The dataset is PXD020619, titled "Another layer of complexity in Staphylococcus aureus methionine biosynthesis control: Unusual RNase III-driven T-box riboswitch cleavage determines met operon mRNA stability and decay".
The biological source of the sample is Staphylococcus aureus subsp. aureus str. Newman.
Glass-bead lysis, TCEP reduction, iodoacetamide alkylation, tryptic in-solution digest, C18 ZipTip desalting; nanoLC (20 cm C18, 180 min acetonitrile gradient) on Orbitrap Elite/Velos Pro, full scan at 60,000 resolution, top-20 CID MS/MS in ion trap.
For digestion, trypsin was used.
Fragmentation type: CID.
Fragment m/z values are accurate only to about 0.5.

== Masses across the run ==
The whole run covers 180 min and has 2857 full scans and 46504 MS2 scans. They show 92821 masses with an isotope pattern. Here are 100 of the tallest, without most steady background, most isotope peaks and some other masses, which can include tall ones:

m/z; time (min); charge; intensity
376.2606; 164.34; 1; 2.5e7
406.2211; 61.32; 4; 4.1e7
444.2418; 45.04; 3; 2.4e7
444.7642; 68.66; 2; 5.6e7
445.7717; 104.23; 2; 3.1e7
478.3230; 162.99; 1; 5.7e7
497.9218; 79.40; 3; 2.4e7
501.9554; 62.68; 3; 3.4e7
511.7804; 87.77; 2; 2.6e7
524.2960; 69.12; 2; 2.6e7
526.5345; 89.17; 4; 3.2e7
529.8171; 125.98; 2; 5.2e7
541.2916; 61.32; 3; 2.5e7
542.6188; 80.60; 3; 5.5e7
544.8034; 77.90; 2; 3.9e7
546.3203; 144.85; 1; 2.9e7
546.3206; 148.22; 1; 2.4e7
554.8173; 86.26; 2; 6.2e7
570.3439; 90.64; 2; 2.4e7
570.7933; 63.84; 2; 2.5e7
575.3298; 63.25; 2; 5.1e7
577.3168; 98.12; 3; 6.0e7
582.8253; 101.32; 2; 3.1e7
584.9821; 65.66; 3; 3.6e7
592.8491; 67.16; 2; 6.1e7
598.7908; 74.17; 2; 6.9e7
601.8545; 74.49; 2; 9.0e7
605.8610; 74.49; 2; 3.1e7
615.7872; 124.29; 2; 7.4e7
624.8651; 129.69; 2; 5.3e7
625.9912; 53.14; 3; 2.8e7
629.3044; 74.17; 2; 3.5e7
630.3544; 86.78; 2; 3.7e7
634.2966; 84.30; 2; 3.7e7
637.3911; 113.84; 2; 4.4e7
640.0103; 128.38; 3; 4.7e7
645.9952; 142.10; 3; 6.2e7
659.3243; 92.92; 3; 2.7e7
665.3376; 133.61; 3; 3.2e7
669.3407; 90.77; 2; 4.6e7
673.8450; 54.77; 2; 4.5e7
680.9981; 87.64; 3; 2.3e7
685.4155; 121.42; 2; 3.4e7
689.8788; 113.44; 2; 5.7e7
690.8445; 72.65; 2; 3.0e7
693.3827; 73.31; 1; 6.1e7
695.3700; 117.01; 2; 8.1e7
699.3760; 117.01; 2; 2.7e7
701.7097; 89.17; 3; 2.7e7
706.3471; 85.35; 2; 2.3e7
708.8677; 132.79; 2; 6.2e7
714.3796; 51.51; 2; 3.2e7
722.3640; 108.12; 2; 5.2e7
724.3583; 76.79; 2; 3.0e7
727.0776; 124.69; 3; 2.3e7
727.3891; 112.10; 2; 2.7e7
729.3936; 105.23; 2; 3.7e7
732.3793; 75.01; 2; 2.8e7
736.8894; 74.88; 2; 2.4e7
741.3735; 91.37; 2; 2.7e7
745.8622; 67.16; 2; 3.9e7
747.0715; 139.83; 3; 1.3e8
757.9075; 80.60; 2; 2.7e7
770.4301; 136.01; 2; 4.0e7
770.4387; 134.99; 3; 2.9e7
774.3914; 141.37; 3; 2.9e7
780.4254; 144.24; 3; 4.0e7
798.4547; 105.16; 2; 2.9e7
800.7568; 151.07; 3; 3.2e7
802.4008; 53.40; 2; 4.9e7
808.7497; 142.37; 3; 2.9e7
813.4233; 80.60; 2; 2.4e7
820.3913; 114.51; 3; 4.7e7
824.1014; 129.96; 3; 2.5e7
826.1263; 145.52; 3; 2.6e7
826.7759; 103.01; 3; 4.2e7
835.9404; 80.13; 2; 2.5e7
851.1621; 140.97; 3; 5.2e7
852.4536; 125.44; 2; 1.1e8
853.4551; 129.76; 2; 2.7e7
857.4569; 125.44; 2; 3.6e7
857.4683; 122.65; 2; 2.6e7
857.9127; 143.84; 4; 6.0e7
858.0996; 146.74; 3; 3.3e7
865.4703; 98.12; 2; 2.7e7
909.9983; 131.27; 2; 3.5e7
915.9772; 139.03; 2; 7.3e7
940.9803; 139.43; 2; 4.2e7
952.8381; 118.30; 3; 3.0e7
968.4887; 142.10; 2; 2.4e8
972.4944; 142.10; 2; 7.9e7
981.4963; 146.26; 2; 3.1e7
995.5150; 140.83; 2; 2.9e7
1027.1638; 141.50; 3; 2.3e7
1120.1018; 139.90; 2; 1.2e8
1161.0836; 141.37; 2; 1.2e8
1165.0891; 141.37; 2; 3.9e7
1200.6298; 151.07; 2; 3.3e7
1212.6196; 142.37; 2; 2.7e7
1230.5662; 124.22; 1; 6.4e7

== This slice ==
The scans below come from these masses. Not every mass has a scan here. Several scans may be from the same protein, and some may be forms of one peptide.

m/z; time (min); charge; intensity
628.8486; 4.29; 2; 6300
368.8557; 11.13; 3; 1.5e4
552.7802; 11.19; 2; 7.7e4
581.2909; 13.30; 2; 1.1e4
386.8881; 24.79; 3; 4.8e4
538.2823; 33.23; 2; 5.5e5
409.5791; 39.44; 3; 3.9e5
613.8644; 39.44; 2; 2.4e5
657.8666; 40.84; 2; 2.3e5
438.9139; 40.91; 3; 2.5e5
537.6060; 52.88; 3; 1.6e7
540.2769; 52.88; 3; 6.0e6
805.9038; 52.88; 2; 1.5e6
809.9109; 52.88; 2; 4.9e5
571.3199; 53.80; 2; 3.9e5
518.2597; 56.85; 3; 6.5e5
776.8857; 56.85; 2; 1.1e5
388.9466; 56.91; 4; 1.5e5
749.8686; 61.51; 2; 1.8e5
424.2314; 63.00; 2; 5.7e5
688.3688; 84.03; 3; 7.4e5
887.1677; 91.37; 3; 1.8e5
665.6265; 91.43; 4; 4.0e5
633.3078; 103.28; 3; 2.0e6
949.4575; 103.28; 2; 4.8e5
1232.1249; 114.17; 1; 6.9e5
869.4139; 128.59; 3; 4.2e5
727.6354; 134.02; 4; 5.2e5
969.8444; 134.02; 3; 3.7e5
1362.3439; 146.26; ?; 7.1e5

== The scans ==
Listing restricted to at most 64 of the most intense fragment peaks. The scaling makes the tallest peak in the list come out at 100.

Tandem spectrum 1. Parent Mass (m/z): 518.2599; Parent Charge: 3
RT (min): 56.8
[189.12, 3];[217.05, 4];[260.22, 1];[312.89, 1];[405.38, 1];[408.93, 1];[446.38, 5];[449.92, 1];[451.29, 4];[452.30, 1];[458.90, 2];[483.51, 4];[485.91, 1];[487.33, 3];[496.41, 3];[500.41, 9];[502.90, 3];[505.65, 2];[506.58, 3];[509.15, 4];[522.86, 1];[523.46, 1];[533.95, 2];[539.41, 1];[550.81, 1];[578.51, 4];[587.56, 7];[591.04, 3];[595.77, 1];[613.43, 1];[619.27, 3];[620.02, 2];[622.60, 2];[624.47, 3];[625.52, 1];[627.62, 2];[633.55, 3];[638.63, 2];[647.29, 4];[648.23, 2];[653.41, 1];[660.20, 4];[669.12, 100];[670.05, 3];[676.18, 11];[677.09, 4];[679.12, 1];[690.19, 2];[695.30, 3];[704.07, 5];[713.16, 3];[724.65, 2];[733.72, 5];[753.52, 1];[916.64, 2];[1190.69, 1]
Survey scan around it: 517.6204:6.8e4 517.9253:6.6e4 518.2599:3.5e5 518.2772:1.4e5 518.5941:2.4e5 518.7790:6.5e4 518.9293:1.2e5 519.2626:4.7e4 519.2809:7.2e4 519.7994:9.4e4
Identified fragments: y10^2 at 669.12; y9^2 at 587.56; y10^3 at 446.38; b11^2 at 704.07; b2 at 217.05; b4 at 509.15; b10^2 at 647.29; a2 at 189.12; y5 at 624.47; b9^2 at 591.04; b5-H2O at 619.27; y4 at 487.33; y7 at 916.64; y5 M+1 at 625.52
Possible peptides: {"SEYEKYEHNILK": "99%"}

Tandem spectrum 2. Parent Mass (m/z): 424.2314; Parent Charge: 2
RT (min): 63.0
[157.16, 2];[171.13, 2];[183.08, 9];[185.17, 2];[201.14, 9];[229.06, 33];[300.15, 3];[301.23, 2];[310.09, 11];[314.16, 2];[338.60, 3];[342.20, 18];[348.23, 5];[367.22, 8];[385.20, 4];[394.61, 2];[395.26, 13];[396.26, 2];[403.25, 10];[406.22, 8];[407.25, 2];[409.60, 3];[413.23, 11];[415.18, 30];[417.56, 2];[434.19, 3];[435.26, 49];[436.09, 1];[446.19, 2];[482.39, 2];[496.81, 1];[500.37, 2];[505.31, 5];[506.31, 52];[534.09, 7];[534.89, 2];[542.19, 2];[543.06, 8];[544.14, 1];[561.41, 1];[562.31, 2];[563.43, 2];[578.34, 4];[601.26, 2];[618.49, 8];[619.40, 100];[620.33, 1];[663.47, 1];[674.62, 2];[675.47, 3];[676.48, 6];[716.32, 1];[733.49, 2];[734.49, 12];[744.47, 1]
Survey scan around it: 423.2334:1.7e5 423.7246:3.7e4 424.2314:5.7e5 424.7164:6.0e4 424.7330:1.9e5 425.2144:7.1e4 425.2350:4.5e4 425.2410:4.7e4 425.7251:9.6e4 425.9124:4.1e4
Identified fragments: y5 at 619.40; y4 at 506.31; y3 at 435.26; b2 at 229.06; precursor-H2O^2 at 415.18; b3 at 342.20; b4-H2O at 395.26; y6 at 734.49; b4 at 413.23; y5^2 at 310.09; a2 at 201.14; y2 at 348.23; a4 at 385.20; y1 at 185.17; b5-H2O at 482.39; b4-H2O M+1 at 396.26; y5 M+1 at 620.33; y3 M+1 at 436.09
Possible peptides: {"LDLASYR(+10.01)": "99%"}

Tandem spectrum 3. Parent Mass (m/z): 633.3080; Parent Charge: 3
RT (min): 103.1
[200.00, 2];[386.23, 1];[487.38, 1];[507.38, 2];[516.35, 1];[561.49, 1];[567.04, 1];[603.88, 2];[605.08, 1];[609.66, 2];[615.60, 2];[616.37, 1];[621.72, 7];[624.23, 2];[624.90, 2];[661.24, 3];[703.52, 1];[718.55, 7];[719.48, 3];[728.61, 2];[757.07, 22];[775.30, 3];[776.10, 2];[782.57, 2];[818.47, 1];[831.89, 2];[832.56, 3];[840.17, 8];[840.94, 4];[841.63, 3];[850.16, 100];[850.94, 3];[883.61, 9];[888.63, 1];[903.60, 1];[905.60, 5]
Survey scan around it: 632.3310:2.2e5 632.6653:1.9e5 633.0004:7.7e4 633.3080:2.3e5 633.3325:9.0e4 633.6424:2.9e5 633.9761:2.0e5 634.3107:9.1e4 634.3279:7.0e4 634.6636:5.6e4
Identified fragments: y14^2 or y7 at 850.16; y13^2 at 757.07
Possible peptides: {"AQWGTLDEFKNEFANK": "90%"}

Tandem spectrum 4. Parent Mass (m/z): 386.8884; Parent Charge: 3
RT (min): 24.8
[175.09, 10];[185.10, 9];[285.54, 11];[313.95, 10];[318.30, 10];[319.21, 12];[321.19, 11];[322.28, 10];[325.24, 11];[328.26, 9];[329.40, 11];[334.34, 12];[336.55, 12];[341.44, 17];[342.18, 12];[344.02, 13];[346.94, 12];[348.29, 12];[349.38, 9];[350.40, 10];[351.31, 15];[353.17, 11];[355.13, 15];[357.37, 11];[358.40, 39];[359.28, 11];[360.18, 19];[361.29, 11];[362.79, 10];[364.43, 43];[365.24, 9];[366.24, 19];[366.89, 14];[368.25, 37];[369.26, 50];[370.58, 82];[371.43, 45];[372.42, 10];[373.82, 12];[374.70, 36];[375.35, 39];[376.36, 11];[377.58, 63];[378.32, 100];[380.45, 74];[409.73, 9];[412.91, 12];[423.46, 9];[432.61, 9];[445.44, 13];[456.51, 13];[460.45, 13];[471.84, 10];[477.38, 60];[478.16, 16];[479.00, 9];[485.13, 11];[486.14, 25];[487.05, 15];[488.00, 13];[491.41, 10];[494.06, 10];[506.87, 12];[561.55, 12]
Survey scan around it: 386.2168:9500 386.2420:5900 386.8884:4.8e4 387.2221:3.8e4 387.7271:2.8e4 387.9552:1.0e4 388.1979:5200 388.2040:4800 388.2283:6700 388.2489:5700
Identified fragments: b9^2 or y9-H2O^2 at 506.87; b4 at 485.13; b6^2 at 350.40
Possible peptides: {"KQNNITAEIK": "75%", "something unlisted": "25%"}

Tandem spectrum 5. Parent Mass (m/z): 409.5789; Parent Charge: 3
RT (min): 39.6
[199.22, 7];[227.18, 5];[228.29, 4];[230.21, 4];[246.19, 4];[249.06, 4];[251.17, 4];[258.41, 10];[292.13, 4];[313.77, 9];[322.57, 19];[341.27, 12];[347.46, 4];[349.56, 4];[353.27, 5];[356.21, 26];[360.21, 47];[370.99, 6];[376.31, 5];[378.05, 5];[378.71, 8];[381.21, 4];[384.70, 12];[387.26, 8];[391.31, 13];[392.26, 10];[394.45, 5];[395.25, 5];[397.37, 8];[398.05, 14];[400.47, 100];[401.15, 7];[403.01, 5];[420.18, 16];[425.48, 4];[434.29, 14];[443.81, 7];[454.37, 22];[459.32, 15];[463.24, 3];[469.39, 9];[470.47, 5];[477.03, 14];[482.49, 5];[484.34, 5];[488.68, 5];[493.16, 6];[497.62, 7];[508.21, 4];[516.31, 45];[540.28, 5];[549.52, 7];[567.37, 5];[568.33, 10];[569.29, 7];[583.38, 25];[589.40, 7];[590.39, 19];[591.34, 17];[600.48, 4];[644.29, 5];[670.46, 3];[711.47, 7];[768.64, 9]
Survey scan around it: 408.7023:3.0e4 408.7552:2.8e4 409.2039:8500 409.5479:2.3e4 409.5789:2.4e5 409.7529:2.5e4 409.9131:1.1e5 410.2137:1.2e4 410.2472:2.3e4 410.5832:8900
Identified fragments: y3 at 360.21; y5 at 516.31; b6^2 at 356.21; b5 at 583.38; b4 at 454.37; y6^2 at 322.57; y4 at 459.32; b8^2 at 434.29; b7^2 at 384.70; b3 at 341.27; y7^2 at 387.26; y8^2 at 443.81; b6 at 711.47; y6 at 644.29; y2 at 246.19
Possible peptides: {"KLVIEQGVNAR": "99%"}

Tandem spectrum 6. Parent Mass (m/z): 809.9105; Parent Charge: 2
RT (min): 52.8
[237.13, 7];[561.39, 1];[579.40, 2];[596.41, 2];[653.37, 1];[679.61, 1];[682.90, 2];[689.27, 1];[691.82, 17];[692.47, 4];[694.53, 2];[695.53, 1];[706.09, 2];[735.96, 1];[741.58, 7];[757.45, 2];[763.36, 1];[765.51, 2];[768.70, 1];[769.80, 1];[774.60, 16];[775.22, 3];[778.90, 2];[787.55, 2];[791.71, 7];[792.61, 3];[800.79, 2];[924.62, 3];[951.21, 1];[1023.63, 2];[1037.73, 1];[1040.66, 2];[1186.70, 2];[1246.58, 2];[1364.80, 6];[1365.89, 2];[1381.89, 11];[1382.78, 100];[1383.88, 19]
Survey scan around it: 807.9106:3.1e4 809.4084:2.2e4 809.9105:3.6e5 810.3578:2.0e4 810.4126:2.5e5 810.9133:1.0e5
Identified fragments: y12 at 1382.78; y12 M+1 at 1383.88; y12^2 at 691.82; y13^2 at 741.58; b2 at 237.13; y12-H2O at 1364.80; y8 at 924.62; y10 at 1186.70; y9 at 1023.63; y12-H2O^2 at 682.90; b9 at 1040.66; y12-H2O M+1 at 1365.89; b5 at 596.41
Possible peptides: {"HVPVYVTEDMVGHK(+8.01)": "99%"}

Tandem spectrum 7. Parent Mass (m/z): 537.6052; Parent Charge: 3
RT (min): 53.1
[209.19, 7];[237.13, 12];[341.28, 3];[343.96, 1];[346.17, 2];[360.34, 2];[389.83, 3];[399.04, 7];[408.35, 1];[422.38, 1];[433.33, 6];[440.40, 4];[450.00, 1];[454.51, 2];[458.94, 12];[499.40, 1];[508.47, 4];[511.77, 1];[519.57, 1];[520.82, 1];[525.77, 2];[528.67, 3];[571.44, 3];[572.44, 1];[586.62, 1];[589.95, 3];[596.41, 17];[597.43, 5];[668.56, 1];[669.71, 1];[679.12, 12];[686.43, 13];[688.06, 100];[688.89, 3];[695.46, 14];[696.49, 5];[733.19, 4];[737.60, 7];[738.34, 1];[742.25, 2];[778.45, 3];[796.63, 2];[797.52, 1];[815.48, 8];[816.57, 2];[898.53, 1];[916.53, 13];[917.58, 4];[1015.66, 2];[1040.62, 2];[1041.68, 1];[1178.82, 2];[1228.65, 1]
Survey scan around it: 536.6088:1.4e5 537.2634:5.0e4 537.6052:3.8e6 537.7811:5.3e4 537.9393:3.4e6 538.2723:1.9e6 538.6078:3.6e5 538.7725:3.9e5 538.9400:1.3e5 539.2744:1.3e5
Relative to scan 6, the neutral mass is about 8.01 Da lighter. The peaks in common include that scan's b2, b5 and b9. Shifted by that mass, divided by the ion's charge: that scan's y8 to 916.53, y12^2 to 688.06, y13^2 to 737.60.
Identified fragments: y12^2 at 688.06; b5 at 596.41; b6 at 695.46; y8 at 916.53; y6 at 686.43; y8^2 at 458.94; b2 at 237.13; y12-H2O^2 at 679.12; y7 at 815.48; a2 at 209.19; b7^2 at 399.04; y13^2 at 737.60; b4 at 433.33; b6 M+1 at 696.49; b5 M+1 at 597.43; y9^2 at 508.47; y4 at 440.40; b13^2 at 733.19; y8 M+1 at 917.58; b7-H2O^2 at 389.83; y10^2 at 589.95; y5 at 571.44; y3 at 341.28; b7-H2O at 778.45; y7 M+1 at 816.57; b9 at 1040.62; b8-H2O^2 at 454.51; y5 M+1 at 572.44; b9 M+1 at 1041.68
Possible peptides: {"HVPVYVTEDMVGHK": "99%"}

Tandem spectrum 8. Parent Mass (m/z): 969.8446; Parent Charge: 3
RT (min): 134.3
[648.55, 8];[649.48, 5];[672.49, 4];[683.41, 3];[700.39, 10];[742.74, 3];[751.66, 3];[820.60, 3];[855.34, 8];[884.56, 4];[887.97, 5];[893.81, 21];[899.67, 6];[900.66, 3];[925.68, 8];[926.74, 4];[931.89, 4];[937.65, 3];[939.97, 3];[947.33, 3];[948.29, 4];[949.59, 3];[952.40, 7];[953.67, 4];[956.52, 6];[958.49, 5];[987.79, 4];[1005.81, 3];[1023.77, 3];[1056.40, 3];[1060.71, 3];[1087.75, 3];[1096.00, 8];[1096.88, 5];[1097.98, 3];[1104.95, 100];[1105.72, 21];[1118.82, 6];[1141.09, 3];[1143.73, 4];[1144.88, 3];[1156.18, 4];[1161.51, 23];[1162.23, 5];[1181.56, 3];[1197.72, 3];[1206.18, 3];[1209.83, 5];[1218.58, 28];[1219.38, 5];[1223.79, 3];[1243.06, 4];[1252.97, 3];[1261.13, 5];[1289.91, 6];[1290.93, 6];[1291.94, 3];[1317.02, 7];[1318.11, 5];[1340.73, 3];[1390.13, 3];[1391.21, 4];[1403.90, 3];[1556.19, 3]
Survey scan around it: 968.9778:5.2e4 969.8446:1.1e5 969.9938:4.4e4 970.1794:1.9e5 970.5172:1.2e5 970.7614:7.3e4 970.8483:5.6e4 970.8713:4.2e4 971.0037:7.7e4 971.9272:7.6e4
Identified fragments: y19^2 at 1104.95; y21^2 at 1218.58; y20^2 at 1161.51; y23^3 at 893.81; b6 at 700.39; y19-H2O^2 or y19-NH3^2 at 1096.00; y22^3 at 855.34; y7 at 899.67; y9 at 1143.73; y15^2 at 884.56; y9 M+1 at 1144.88; y7 M+1 at 900.66
Possible peptides: {"NDDKNLPTNQNVAQLVEDLRLEIQK": "99%"}

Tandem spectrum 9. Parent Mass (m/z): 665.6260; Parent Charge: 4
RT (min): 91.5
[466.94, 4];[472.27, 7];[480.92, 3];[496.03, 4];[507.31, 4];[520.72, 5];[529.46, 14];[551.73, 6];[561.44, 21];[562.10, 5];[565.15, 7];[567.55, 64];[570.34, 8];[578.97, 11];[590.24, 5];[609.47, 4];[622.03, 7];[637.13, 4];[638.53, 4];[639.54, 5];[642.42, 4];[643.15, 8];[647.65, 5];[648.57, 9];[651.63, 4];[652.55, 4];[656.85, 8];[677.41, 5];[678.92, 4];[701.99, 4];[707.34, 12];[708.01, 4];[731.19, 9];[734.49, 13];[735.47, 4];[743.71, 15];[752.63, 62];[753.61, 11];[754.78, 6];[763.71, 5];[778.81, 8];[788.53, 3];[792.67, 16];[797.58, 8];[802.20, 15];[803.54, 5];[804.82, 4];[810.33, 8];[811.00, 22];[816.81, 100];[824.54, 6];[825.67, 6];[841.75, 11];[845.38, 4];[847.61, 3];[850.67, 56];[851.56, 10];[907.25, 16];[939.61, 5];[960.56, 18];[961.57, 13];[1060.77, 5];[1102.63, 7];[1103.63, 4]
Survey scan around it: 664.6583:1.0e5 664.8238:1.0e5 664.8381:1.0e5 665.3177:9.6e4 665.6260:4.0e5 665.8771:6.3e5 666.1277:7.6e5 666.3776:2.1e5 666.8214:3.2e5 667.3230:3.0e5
Identified fragments: y23^3 at 816.81; y17^3 at 567.55; y15^2 at 752.63; y17^2 at 850.67; b8 at 960.56; b16^2 at 907.25; y16^2 at 802.20; y15-H2O^2 at 743.71; y8 at 734.49; b10^2 at 578.97; b17^3 at 643.15; b7 at 797.58; b5 at 570.34; y7 at 677.41; y14^2 at 678.92; y8 M+1 at 735.47; b12^2 at 701.99; y9 at 847.61
Possible peptides: {"LVNDKLNYPVFVKPANLGSSVGISK": "99%"}

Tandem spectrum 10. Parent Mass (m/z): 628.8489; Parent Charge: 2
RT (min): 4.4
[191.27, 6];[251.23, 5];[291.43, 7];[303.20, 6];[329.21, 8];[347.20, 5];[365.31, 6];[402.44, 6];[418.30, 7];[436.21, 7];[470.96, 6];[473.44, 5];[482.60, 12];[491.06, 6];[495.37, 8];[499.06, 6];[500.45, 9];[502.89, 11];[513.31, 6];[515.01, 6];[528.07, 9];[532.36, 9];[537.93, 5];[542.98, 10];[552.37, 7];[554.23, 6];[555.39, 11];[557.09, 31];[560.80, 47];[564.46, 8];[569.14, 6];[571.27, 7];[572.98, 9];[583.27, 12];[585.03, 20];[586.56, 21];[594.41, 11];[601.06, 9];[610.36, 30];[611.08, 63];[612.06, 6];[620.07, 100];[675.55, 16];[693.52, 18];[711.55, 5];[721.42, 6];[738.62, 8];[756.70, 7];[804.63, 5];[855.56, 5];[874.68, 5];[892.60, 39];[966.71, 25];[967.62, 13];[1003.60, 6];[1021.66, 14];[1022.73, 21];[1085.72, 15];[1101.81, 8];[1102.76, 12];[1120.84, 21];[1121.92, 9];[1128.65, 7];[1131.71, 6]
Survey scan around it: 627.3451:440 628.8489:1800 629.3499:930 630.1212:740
Identified fragments: precursor-H2O^2 at 620.07; y10^2 at 560.80; y8 at 892.60; b9 at 966.71; y10 at 1120.84; y6 or b6 at 693.52; b6-H2O or y6-H2O at 675.55; b10-NH3 at 1085.72; y9 at 1021.66; b9 M+1 at 967.62; b10 at 1102.76; y10 M+1 at 1121.92; y5 or b5 at 564.46; y2 at 291.43; b4-H2O at 418.30; b3 at 365.31; y9-H2O at 1003.60; y8-H2O at 874.68; y7-NH3 at 804.63
Possible peptides: {"K(+8.01)VEAQEGSEK(+8.01)K(+8.01)": "99%"}

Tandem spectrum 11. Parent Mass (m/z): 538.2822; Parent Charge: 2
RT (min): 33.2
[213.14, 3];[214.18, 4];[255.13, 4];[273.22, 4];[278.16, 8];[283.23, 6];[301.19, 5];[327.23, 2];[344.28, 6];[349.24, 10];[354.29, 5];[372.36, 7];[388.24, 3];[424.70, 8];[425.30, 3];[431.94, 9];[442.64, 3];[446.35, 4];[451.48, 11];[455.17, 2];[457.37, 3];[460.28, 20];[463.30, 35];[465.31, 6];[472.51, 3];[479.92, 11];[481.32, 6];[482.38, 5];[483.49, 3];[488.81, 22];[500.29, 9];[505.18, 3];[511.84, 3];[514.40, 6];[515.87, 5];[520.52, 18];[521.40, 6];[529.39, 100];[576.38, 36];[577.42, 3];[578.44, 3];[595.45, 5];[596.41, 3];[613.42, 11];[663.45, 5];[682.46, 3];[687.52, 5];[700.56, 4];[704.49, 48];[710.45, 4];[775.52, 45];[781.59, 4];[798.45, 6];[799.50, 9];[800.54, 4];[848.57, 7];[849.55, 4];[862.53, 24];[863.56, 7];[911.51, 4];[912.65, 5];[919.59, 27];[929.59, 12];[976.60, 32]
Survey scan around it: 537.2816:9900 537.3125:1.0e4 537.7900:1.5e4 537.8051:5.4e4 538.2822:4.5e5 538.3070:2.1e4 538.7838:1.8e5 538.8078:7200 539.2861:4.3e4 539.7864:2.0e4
Identified fragments: precursor-H2O^2 at 529.39; y6 at 704.49; y7 at 775.52; y5 at 576.38; y4 at 463.30; y10 at 976.60; y9 at 919.59; y8 at 862.53; y10^2 at 488.81; y9^2 at 460.28; b10 at 929.59; y10-H2O^2 at 479.92; y9-H2O^2 at 451.48; b7 at 613.42; y3 at 349.24; y8^2 at 431.94; b6 at 500.29; y2 at 278.16; y8 M+1 at 863.56; b5 at 372.36; b4-H2O at 283.23; b9 at 798.45; b7-H2O at 595.45; b5-H2O at 354.29; y6-NH3 at 687.52; b4 at 301.19; a4 at 273.22; b10-H2O at 911.51; b3 at 214.18; y4-NH3 at 446.35; b8-NH3 at 710.45; y5 M+1 at 577.42
Possible peptides: {"VGGSAQINAMK": "99%"}

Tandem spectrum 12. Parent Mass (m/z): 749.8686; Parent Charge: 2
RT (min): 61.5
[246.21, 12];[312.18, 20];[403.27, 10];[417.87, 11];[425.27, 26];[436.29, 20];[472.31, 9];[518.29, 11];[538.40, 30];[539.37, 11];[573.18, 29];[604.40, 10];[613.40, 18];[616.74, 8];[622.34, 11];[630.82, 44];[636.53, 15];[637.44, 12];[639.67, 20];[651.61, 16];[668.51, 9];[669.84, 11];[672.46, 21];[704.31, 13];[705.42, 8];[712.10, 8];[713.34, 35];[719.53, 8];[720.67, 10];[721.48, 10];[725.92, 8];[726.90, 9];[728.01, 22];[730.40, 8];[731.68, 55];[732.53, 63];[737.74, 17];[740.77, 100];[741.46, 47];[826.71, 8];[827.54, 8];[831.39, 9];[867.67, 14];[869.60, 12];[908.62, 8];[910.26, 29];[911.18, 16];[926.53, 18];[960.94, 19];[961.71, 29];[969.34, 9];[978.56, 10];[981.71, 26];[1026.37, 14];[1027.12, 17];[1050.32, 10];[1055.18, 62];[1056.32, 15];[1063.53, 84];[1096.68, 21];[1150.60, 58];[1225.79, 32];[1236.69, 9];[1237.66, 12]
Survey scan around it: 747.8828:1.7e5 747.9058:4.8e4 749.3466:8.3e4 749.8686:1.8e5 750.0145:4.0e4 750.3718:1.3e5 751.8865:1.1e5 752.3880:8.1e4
Identified fragments: precursor-H2O^2 at 740.77; y10 at 1225.79; y4 at 538.40; y8 at 981.71; y3 at 425.27; y9 at 1096.68; y2 at 312.18; y10^2 at 613.40; y5 at 651.61; y7 at 867.67; a2 at 246.21; y4 M+1 at 539.37; b4 at 518.29; a5 or y10-H2O^2 at 604.40; b3 at 403.27; b7-NH3 at 831.39; b6-NH3 at 730.40
Possible peptides: {"C(+57.02)IEDNDTIIIHR": "99%"}

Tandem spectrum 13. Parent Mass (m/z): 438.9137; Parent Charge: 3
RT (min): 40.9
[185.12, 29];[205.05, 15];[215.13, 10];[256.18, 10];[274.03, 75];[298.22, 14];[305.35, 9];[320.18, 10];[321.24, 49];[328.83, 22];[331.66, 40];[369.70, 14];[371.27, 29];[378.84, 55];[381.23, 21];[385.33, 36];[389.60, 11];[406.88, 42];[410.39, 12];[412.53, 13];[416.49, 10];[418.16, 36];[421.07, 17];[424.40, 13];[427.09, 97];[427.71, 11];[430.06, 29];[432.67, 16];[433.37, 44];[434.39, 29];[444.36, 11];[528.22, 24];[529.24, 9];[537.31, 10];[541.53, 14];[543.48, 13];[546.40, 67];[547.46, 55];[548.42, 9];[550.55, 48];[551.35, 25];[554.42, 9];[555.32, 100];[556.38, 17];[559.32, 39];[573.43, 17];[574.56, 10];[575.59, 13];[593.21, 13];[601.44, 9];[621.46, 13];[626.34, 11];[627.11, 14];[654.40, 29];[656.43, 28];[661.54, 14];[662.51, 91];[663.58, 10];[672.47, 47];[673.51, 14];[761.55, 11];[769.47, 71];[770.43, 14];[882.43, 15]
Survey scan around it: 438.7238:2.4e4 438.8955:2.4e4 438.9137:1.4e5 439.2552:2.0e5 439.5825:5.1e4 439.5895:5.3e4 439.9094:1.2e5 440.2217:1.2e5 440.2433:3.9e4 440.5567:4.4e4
Identified fragments: b7 at 769.47; y5 at 546.40; y7^2 at 378.84; y10^2 at 550.55; b5 at 559.32; y4 at 418.16; b7^2 at 385.33; b6 at 656.43; b6^2 at 328.83; b7 M+1 at 770.43; b3-NH3 at 298.22
Possible peptides: {"KSVDEPLQTGIK": "99%"}

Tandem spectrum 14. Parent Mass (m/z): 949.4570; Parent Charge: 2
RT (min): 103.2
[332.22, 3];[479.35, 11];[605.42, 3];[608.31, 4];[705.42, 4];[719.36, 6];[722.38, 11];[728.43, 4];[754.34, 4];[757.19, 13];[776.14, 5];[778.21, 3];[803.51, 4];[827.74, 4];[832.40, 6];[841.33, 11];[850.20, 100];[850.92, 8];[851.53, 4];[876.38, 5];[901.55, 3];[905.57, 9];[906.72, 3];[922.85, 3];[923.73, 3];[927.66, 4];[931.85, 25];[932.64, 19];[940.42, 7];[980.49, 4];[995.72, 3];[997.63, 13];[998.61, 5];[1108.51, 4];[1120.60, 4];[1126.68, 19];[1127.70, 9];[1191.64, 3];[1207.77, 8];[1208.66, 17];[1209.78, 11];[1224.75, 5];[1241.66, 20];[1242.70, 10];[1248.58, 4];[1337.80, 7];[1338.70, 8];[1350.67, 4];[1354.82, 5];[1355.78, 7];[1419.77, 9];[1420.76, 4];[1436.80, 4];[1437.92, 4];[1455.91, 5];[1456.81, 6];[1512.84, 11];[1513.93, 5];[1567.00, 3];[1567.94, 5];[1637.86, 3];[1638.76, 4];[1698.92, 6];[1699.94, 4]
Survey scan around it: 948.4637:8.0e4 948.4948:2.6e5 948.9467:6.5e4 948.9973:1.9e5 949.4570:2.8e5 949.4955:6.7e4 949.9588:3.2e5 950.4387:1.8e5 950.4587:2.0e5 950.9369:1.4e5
Identified fragments: y14^2 at 850.20; y10 at 1241.66; y9 at 1126.68; y13^2 at 757.19; y8 at 997.63; y6 at 722.38; y13 at 1512.84; y4 at 479.35; y10 M+1 at 1242.70; b12 at 1419.77; y9 M+1 at 1127.70; y11-NH3 at 1337.80; y14 at 1698.92; y12 M+1 at 1456.81; y13 M+1 at 1513.93; y10-NH3 at 1224.75; y12 at 1455.91; y11 at 1354.82; y8 M+1 at 998.61; b12 M+1 at 1420.76; y5 at 608.31; y8-NH3 at 980.49; y14 M+1 at 1699.94; y12-H2O at 1437.92; y6-NH3 at 705.42; y12^2 at 728.43; y3 at 332.22; b8 at 901.55; b14 at 1637.86
Possible peptides: {"AQWGTLDEFKNEFANK": "99%"}

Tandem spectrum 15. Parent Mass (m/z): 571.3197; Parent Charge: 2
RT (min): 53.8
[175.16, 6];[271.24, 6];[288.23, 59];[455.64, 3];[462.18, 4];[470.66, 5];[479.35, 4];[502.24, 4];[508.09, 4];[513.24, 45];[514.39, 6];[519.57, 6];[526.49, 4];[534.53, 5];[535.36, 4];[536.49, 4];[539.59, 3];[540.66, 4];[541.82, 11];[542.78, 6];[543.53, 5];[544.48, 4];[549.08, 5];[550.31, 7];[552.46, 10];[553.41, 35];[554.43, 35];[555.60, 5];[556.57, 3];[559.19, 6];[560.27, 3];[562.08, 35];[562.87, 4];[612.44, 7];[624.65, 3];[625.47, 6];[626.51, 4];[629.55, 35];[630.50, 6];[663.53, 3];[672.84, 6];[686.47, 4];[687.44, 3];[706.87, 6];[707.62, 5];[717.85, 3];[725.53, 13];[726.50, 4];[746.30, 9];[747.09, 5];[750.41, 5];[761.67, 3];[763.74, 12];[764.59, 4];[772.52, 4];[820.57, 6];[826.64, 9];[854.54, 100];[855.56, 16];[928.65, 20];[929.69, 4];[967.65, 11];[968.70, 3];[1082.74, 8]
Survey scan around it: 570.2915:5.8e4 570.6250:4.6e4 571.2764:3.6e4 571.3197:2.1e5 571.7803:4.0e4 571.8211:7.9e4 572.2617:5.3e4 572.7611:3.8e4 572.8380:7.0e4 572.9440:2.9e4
Identified fragments: none made
Possible peptides: no peptide assigned

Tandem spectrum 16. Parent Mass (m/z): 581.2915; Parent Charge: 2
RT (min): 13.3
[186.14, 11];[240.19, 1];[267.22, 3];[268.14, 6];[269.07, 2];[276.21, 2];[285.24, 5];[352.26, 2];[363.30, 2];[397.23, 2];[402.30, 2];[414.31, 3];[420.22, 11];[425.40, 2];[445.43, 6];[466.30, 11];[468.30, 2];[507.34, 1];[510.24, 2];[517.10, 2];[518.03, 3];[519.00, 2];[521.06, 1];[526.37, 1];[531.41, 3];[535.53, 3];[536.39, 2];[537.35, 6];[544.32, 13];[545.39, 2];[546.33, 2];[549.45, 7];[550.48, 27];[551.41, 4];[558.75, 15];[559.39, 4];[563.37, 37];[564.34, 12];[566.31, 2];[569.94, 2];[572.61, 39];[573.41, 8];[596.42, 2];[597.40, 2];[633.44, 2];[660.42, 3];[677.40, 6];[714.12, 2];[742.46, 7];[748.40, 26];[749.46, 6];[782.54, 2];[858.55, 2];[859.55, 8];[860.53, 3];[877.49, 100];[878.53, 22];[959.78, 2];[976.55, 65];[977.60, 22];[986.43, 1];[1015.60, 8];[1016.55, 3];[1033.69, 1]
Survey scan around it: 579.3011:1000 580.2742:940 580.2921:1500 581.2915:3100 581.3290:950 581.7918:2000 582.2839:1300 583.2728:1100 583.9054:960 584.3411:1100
Identified fragments: y8 at 877.49; y9 at 976.55; precursor-H2O^2 at 572.61; y7 at 748.40; y8 M+1 at 878.53; y9 M+1 at 977.60; y4 at 420.22; b1 at 186.14; y8-H2O at 859.55; b9 at 1015.60; y5 at 549.45; b6 at 742.46; y7 M+1 at 749.46; b2-NH3 at 268.14; y6 at 677.40; b2 at 285.24; y6-NH3 at 660.42; y5-H2O at 531.41; b9 M+1 at 1016.55; b2-H2O at 267.22; b3 at 414.31; y4-H2O at 402.30; b5-NH3 at 596.42; y2 at 276.21; y3 at 363.30; b4-NH3 at 468.30
Possible peptides: {"(+57.02)-KVEAQEGSEK": "70%", "something unlisted": "30%"}

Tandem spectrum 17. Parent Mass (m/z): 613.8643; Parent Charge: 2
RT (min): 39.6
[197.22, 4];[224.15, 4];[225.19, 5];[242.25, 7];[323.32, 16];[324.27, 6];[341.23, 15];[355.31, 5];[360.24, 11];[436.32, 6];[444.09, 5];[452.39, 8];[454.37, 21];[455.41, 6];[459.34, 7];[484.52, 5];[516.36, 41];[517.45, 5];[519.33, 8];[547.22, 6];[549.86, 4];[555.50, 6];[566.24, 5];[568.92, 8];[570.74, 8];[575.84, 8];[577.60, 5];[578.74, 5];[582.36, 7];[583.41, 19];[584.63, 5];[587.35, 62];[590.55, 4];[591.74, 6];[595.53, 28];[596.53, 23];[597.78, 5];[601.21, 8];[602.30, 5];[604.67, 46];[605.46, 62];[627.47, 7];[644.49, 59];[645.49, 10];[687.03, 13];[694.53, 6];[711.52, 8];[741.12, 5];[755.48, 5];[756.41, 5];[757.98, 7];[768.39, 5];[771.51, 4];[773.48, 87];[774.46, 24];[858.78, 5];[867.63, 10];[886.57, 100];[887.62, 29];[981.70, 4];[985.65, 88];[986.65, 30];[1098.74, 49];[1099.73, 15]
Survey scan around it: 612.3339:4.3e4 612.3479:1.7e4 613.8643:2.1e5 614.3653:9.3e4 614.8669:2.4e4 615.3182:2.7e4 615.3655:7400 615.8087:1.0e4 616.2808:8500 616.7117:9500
The same neutral mass as scan 5, at another charge and at about the same time. The peaks in common include scan 5's b3, b4, b5, b6, y3, y4, y5 and y6.
Identified fragments: y8 at 886.57; y9 at 985.65; y7 at 773.48; y6 at 644.49; y10 at 1098.74; precursor-H2O^2 at 604.67; y5 at 516.36; y9 M+1 at 986.65; y8 M+1 at 887.62; y7 M+1 at 774.46; b4 at 454.37; b5 at 583.41; b3-H2O at 323.32; y10 M+1 at 1099.73; b3 at 341.23; y3 at 360.24; b8 at 867.63; y6 M+1 at 645.49; b6 at 711.52; b2 at 242.25; y6-NH3 at 627.47; y4 at 459.34; b4 M+1 at 455.41; a5 at 555.50; b4-H2O at 436.32; b6-NH3 at 694.53; b2-NH3 at 225.19; y7-NH3 at 756.41; y7-H2O at 755.48; y5 M+1 at 517.45; b9 at 981.70; y10^2 at 549.86
Possible peptides: {"KLVIEQGVNAR": "99%"}

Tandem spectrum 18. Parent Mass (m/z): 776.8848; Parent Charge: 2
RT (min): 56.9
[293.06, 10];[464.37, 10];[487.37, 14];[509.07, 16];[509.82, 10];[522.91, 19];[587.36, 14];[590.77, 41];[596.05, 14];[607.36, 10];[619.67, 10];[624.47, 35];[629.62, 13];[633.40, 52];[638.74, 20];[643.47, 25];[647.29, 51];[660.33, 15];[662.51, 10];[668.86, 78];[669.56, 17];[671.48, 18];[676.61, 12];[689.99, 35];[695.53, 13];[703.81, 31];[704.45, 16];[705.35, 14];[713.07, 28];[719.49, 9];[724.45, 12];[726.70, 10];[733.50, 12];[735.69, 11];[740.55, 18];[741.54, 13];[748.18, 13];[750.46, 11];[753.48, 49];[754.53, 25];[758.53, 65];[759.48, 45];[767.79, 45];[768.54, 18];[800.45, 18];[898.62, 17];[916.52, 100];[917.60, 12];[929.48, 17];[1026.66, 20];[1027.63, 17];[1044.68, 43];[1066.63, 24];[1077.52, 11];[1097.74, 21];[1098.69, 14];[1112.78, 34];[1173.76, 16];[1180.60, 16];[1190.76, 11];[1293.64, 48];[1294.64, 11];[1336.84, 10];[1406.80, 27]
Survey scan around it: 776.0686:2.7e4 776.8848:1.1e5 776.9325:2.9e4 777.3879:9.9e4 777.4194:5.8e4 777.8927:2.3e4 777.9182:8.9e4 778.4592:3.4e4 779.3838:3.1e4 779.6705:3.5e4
The same neutral mass as scan 1, at another charge and at about the same time. The peaks in common include that scan's b9^2, b10^2, b11^2, y4, y5, y7, y9^2 and y10^2.
Identified fragments: y7 at 916.52; y10^2 at 668.86; b10^2 at 647.29; y6 at 753.48; b10 at 1293.64; precursor-H2O^2 at 767.79; y8 at 1044.68; b9^2 at 590.77; y5 at 624.47; b11^2 at 703.81; b11 at 1406.80; y6 M+1 at 754.53; b8 at 1066.63; y8-H2O at 1026.66; y8^2 at 522.91; b6 at 800.45; b7 at 929.48; y9 at 1173.76; b9 at 1180.60; y9^2 at 587.36; y4 at 487.37; y11^2 at 733.50; y7 M+1 at 917.60; b10 M+1 at 1294.64; y10 at 1336.84
Possible peptides: {"SEYEKYEHNILK": "99%"}

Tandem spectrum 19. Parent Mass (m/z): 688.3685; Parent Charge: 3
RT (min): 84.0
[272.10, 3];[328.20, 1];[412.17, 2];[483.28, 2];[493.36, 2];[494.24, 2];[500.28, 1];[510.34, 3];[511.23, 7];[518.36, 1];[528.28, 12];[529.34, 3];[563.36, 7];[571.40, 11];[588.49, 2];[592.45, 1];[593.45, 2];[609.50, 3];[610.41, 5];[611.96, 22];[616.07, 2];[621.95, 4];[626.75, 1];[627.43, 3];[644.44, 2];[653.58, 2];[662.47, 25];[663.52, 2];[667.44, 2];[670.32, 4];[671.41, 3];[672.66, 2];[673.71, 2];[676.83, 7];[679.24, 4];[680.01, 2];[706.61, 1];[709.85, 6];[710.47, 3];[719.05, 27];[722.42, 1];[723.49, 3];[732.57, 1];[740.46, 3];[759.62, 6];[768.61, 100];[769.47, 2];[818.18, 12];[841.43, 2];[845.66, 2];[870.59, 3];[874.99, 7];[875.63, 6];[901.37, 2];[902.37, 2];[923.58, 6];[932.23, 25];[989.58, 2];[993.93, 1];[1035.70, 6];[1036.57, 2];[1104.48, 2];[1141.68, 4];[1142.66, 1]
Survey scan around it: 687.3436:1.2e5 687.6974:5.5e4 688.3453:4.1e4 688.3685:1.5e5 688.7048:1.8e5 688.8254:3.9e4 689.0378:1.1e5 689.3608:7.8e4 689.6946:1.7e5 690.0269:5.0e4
Identified fragments: y14^2 at 768.61; y13^2 at 719.05; y12^2 at 662.47; y17^2 at 932.23; y11^2 at 611.96; y7 or y15^2 at 818.18; b5 at 528.28; y10^2 at 563.36; y16^2 at 874.99; b5-NH3 at 511.23; b7 at 740.46; b6 at 627.43; b5 M+1 at 529.34
Possible peptides: {"SLNNVVLTPHIGNATFEAR(+10.01)": "99%"}

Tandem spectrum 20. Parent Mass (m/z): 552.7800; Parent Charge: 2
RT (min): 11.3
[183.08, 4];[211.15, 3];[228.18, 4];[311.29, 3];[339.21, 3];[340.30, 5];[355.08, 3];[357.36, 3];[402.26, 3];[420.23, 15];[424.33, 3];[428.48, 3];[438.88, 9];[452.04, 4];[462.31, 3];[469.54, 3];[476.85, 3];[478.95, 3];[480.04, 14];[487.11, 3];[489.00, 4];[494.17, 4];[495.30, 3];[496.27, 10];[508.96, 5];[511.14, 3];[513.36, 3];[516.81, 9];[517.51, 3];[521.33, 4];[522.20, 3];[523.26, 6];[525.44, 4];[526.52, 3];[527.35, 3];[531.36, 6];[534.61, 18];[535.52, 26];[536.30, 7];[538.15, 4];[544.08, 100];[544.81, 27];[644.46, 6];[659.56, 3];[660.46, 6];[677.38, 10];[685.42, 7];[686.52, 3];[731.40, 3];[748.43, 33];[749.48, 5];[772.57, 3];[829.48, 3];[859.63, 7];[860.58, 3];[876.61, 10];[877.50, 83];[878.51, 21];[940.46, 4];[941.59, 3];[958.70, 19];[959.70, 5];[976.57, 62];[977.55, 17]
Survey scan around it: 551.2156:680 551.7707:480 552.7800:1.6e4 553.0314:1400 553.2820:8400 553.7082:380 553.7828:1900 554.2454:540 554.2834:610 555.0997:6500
Identified fragments: precursor-H2O^2 at 544.08; y8 at 877.50; y9 at 976.57; y7 at 748.43; y8 M+1 at 878.51; y9 M+1 at 977.55; y4 at 420.23; b9^2 or y9-H2O^2 at 480.04; y6 at 677.38; b6 at 685.42; y5-H2O at 531.36; b3-NH3 at 340.30; y7 M+1 at 749.48; b2 at 228.18; b9-H2O at 940.46; b8 at 829.48; y4-H2O at 402.26; b6 M+1 at 686.52; b3 at 357.36; y7-NH3 at 731.40; b2-NH3 at 211.15
Possible peptides: {"KVEAQEGSEK": "99%"}

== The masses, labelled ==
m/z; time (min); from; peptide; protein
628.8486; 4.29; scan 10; K(+8.01)VEAQEGSEK(+8.01)K(+8.01); rpsS
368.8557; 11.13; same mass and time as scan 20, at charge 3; KVEAQEGSEK; rpsS
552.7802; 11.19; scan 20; KVEAQEGSEK; rpsS
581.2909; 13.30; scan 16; (+57.02)-KVEAQEGSEK (uncertain); rpsS, if the peptide is right
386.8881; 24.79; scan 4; KQNNITAEIK (uncertain); ddl, if the peptide is right
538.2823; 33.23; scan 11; VGGSAQINAMK; atpA
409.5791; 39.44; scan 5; KLVIEQGVNAR; ddl
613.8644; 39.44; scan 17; KLVIEQGVNAR; ddl
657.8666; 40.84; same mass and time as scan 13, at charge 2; KSVDEPLQTGIK; atpA
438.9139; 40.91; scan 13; KSVDEPLQTGIK; atpA
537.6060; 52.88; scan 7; HVPVYVTEDMVGHK; rpsS
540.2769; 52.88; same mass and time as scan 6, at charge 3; HVPVYVTEDMVGHK(+8.01); rpsS
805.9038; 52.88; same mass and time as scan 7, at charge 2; HVPVYVTEDMVGHK; rpsS
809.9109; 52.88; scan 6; HVPVYVTEDMVGHK(+8.01); rpsS
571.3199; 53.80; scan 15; unknown; -
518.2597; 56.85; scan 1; SEYEKYEHNILK; ddl
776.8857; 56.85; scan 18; SEYEKYEHNILK; ddl
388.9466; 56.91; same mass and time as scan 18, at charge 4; SEYEKYEHNILK; ddl
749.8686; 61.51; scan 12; C(+57.02)IEDNDTIIIHR; RecJ-like phosphoesterase (A0A0H3K906)
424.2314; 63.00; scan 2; LDLASYR(+10.01); atpA
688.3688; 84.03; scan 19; SLNNVVLTPHIGNATFEAR(+10.01); SAV2305
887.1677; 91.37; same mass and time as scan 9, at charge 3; LVNDKLNYPVFVKPANLGSSVGISK; ddl
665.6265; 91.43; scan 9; LVNDKLNYPVFVKPANLGSSVGISK; ddl
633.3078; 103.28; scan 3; AQWGTLDEFKNEFANK; sodM
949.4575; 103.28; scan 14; AQWGTLDEFKNEFANK; sodM
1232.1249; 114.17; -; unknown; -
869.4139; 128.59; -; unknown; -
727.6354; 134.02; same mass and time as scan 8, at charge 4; NDDKNLPTNQNVAQLVEDLRLEIQK; SAV0385
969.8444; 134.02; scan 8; NDDKNLPTNQNVAQLVEDLRLEIQK; SAV0385
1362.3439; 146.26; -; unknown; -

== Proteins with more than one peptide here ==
- Scans 1, 5, 9, 17 and 18: 3 peptides of D-alanine--D-alanine ligase (ddl, A6QIS7). These scans cover residues 153-189 and 209-219 of its 356 residues. Scan 4 may belong here too.
- Scans 2, 11 and 13: 3 peptides of ATP synthase subunit alpha (atpA, A6QIU9). These scans cover residues 140-151, 366-376 and 384-390 of its 502 residues.
- Scans 6, 7, 10 and 20: 3 peptides of Small ribosomal subunit protein uS19 (rpsS, A6QJ88). These scans cover residues 18-28 and 57-70 of its 92 residues. Scan 16 may belong here too.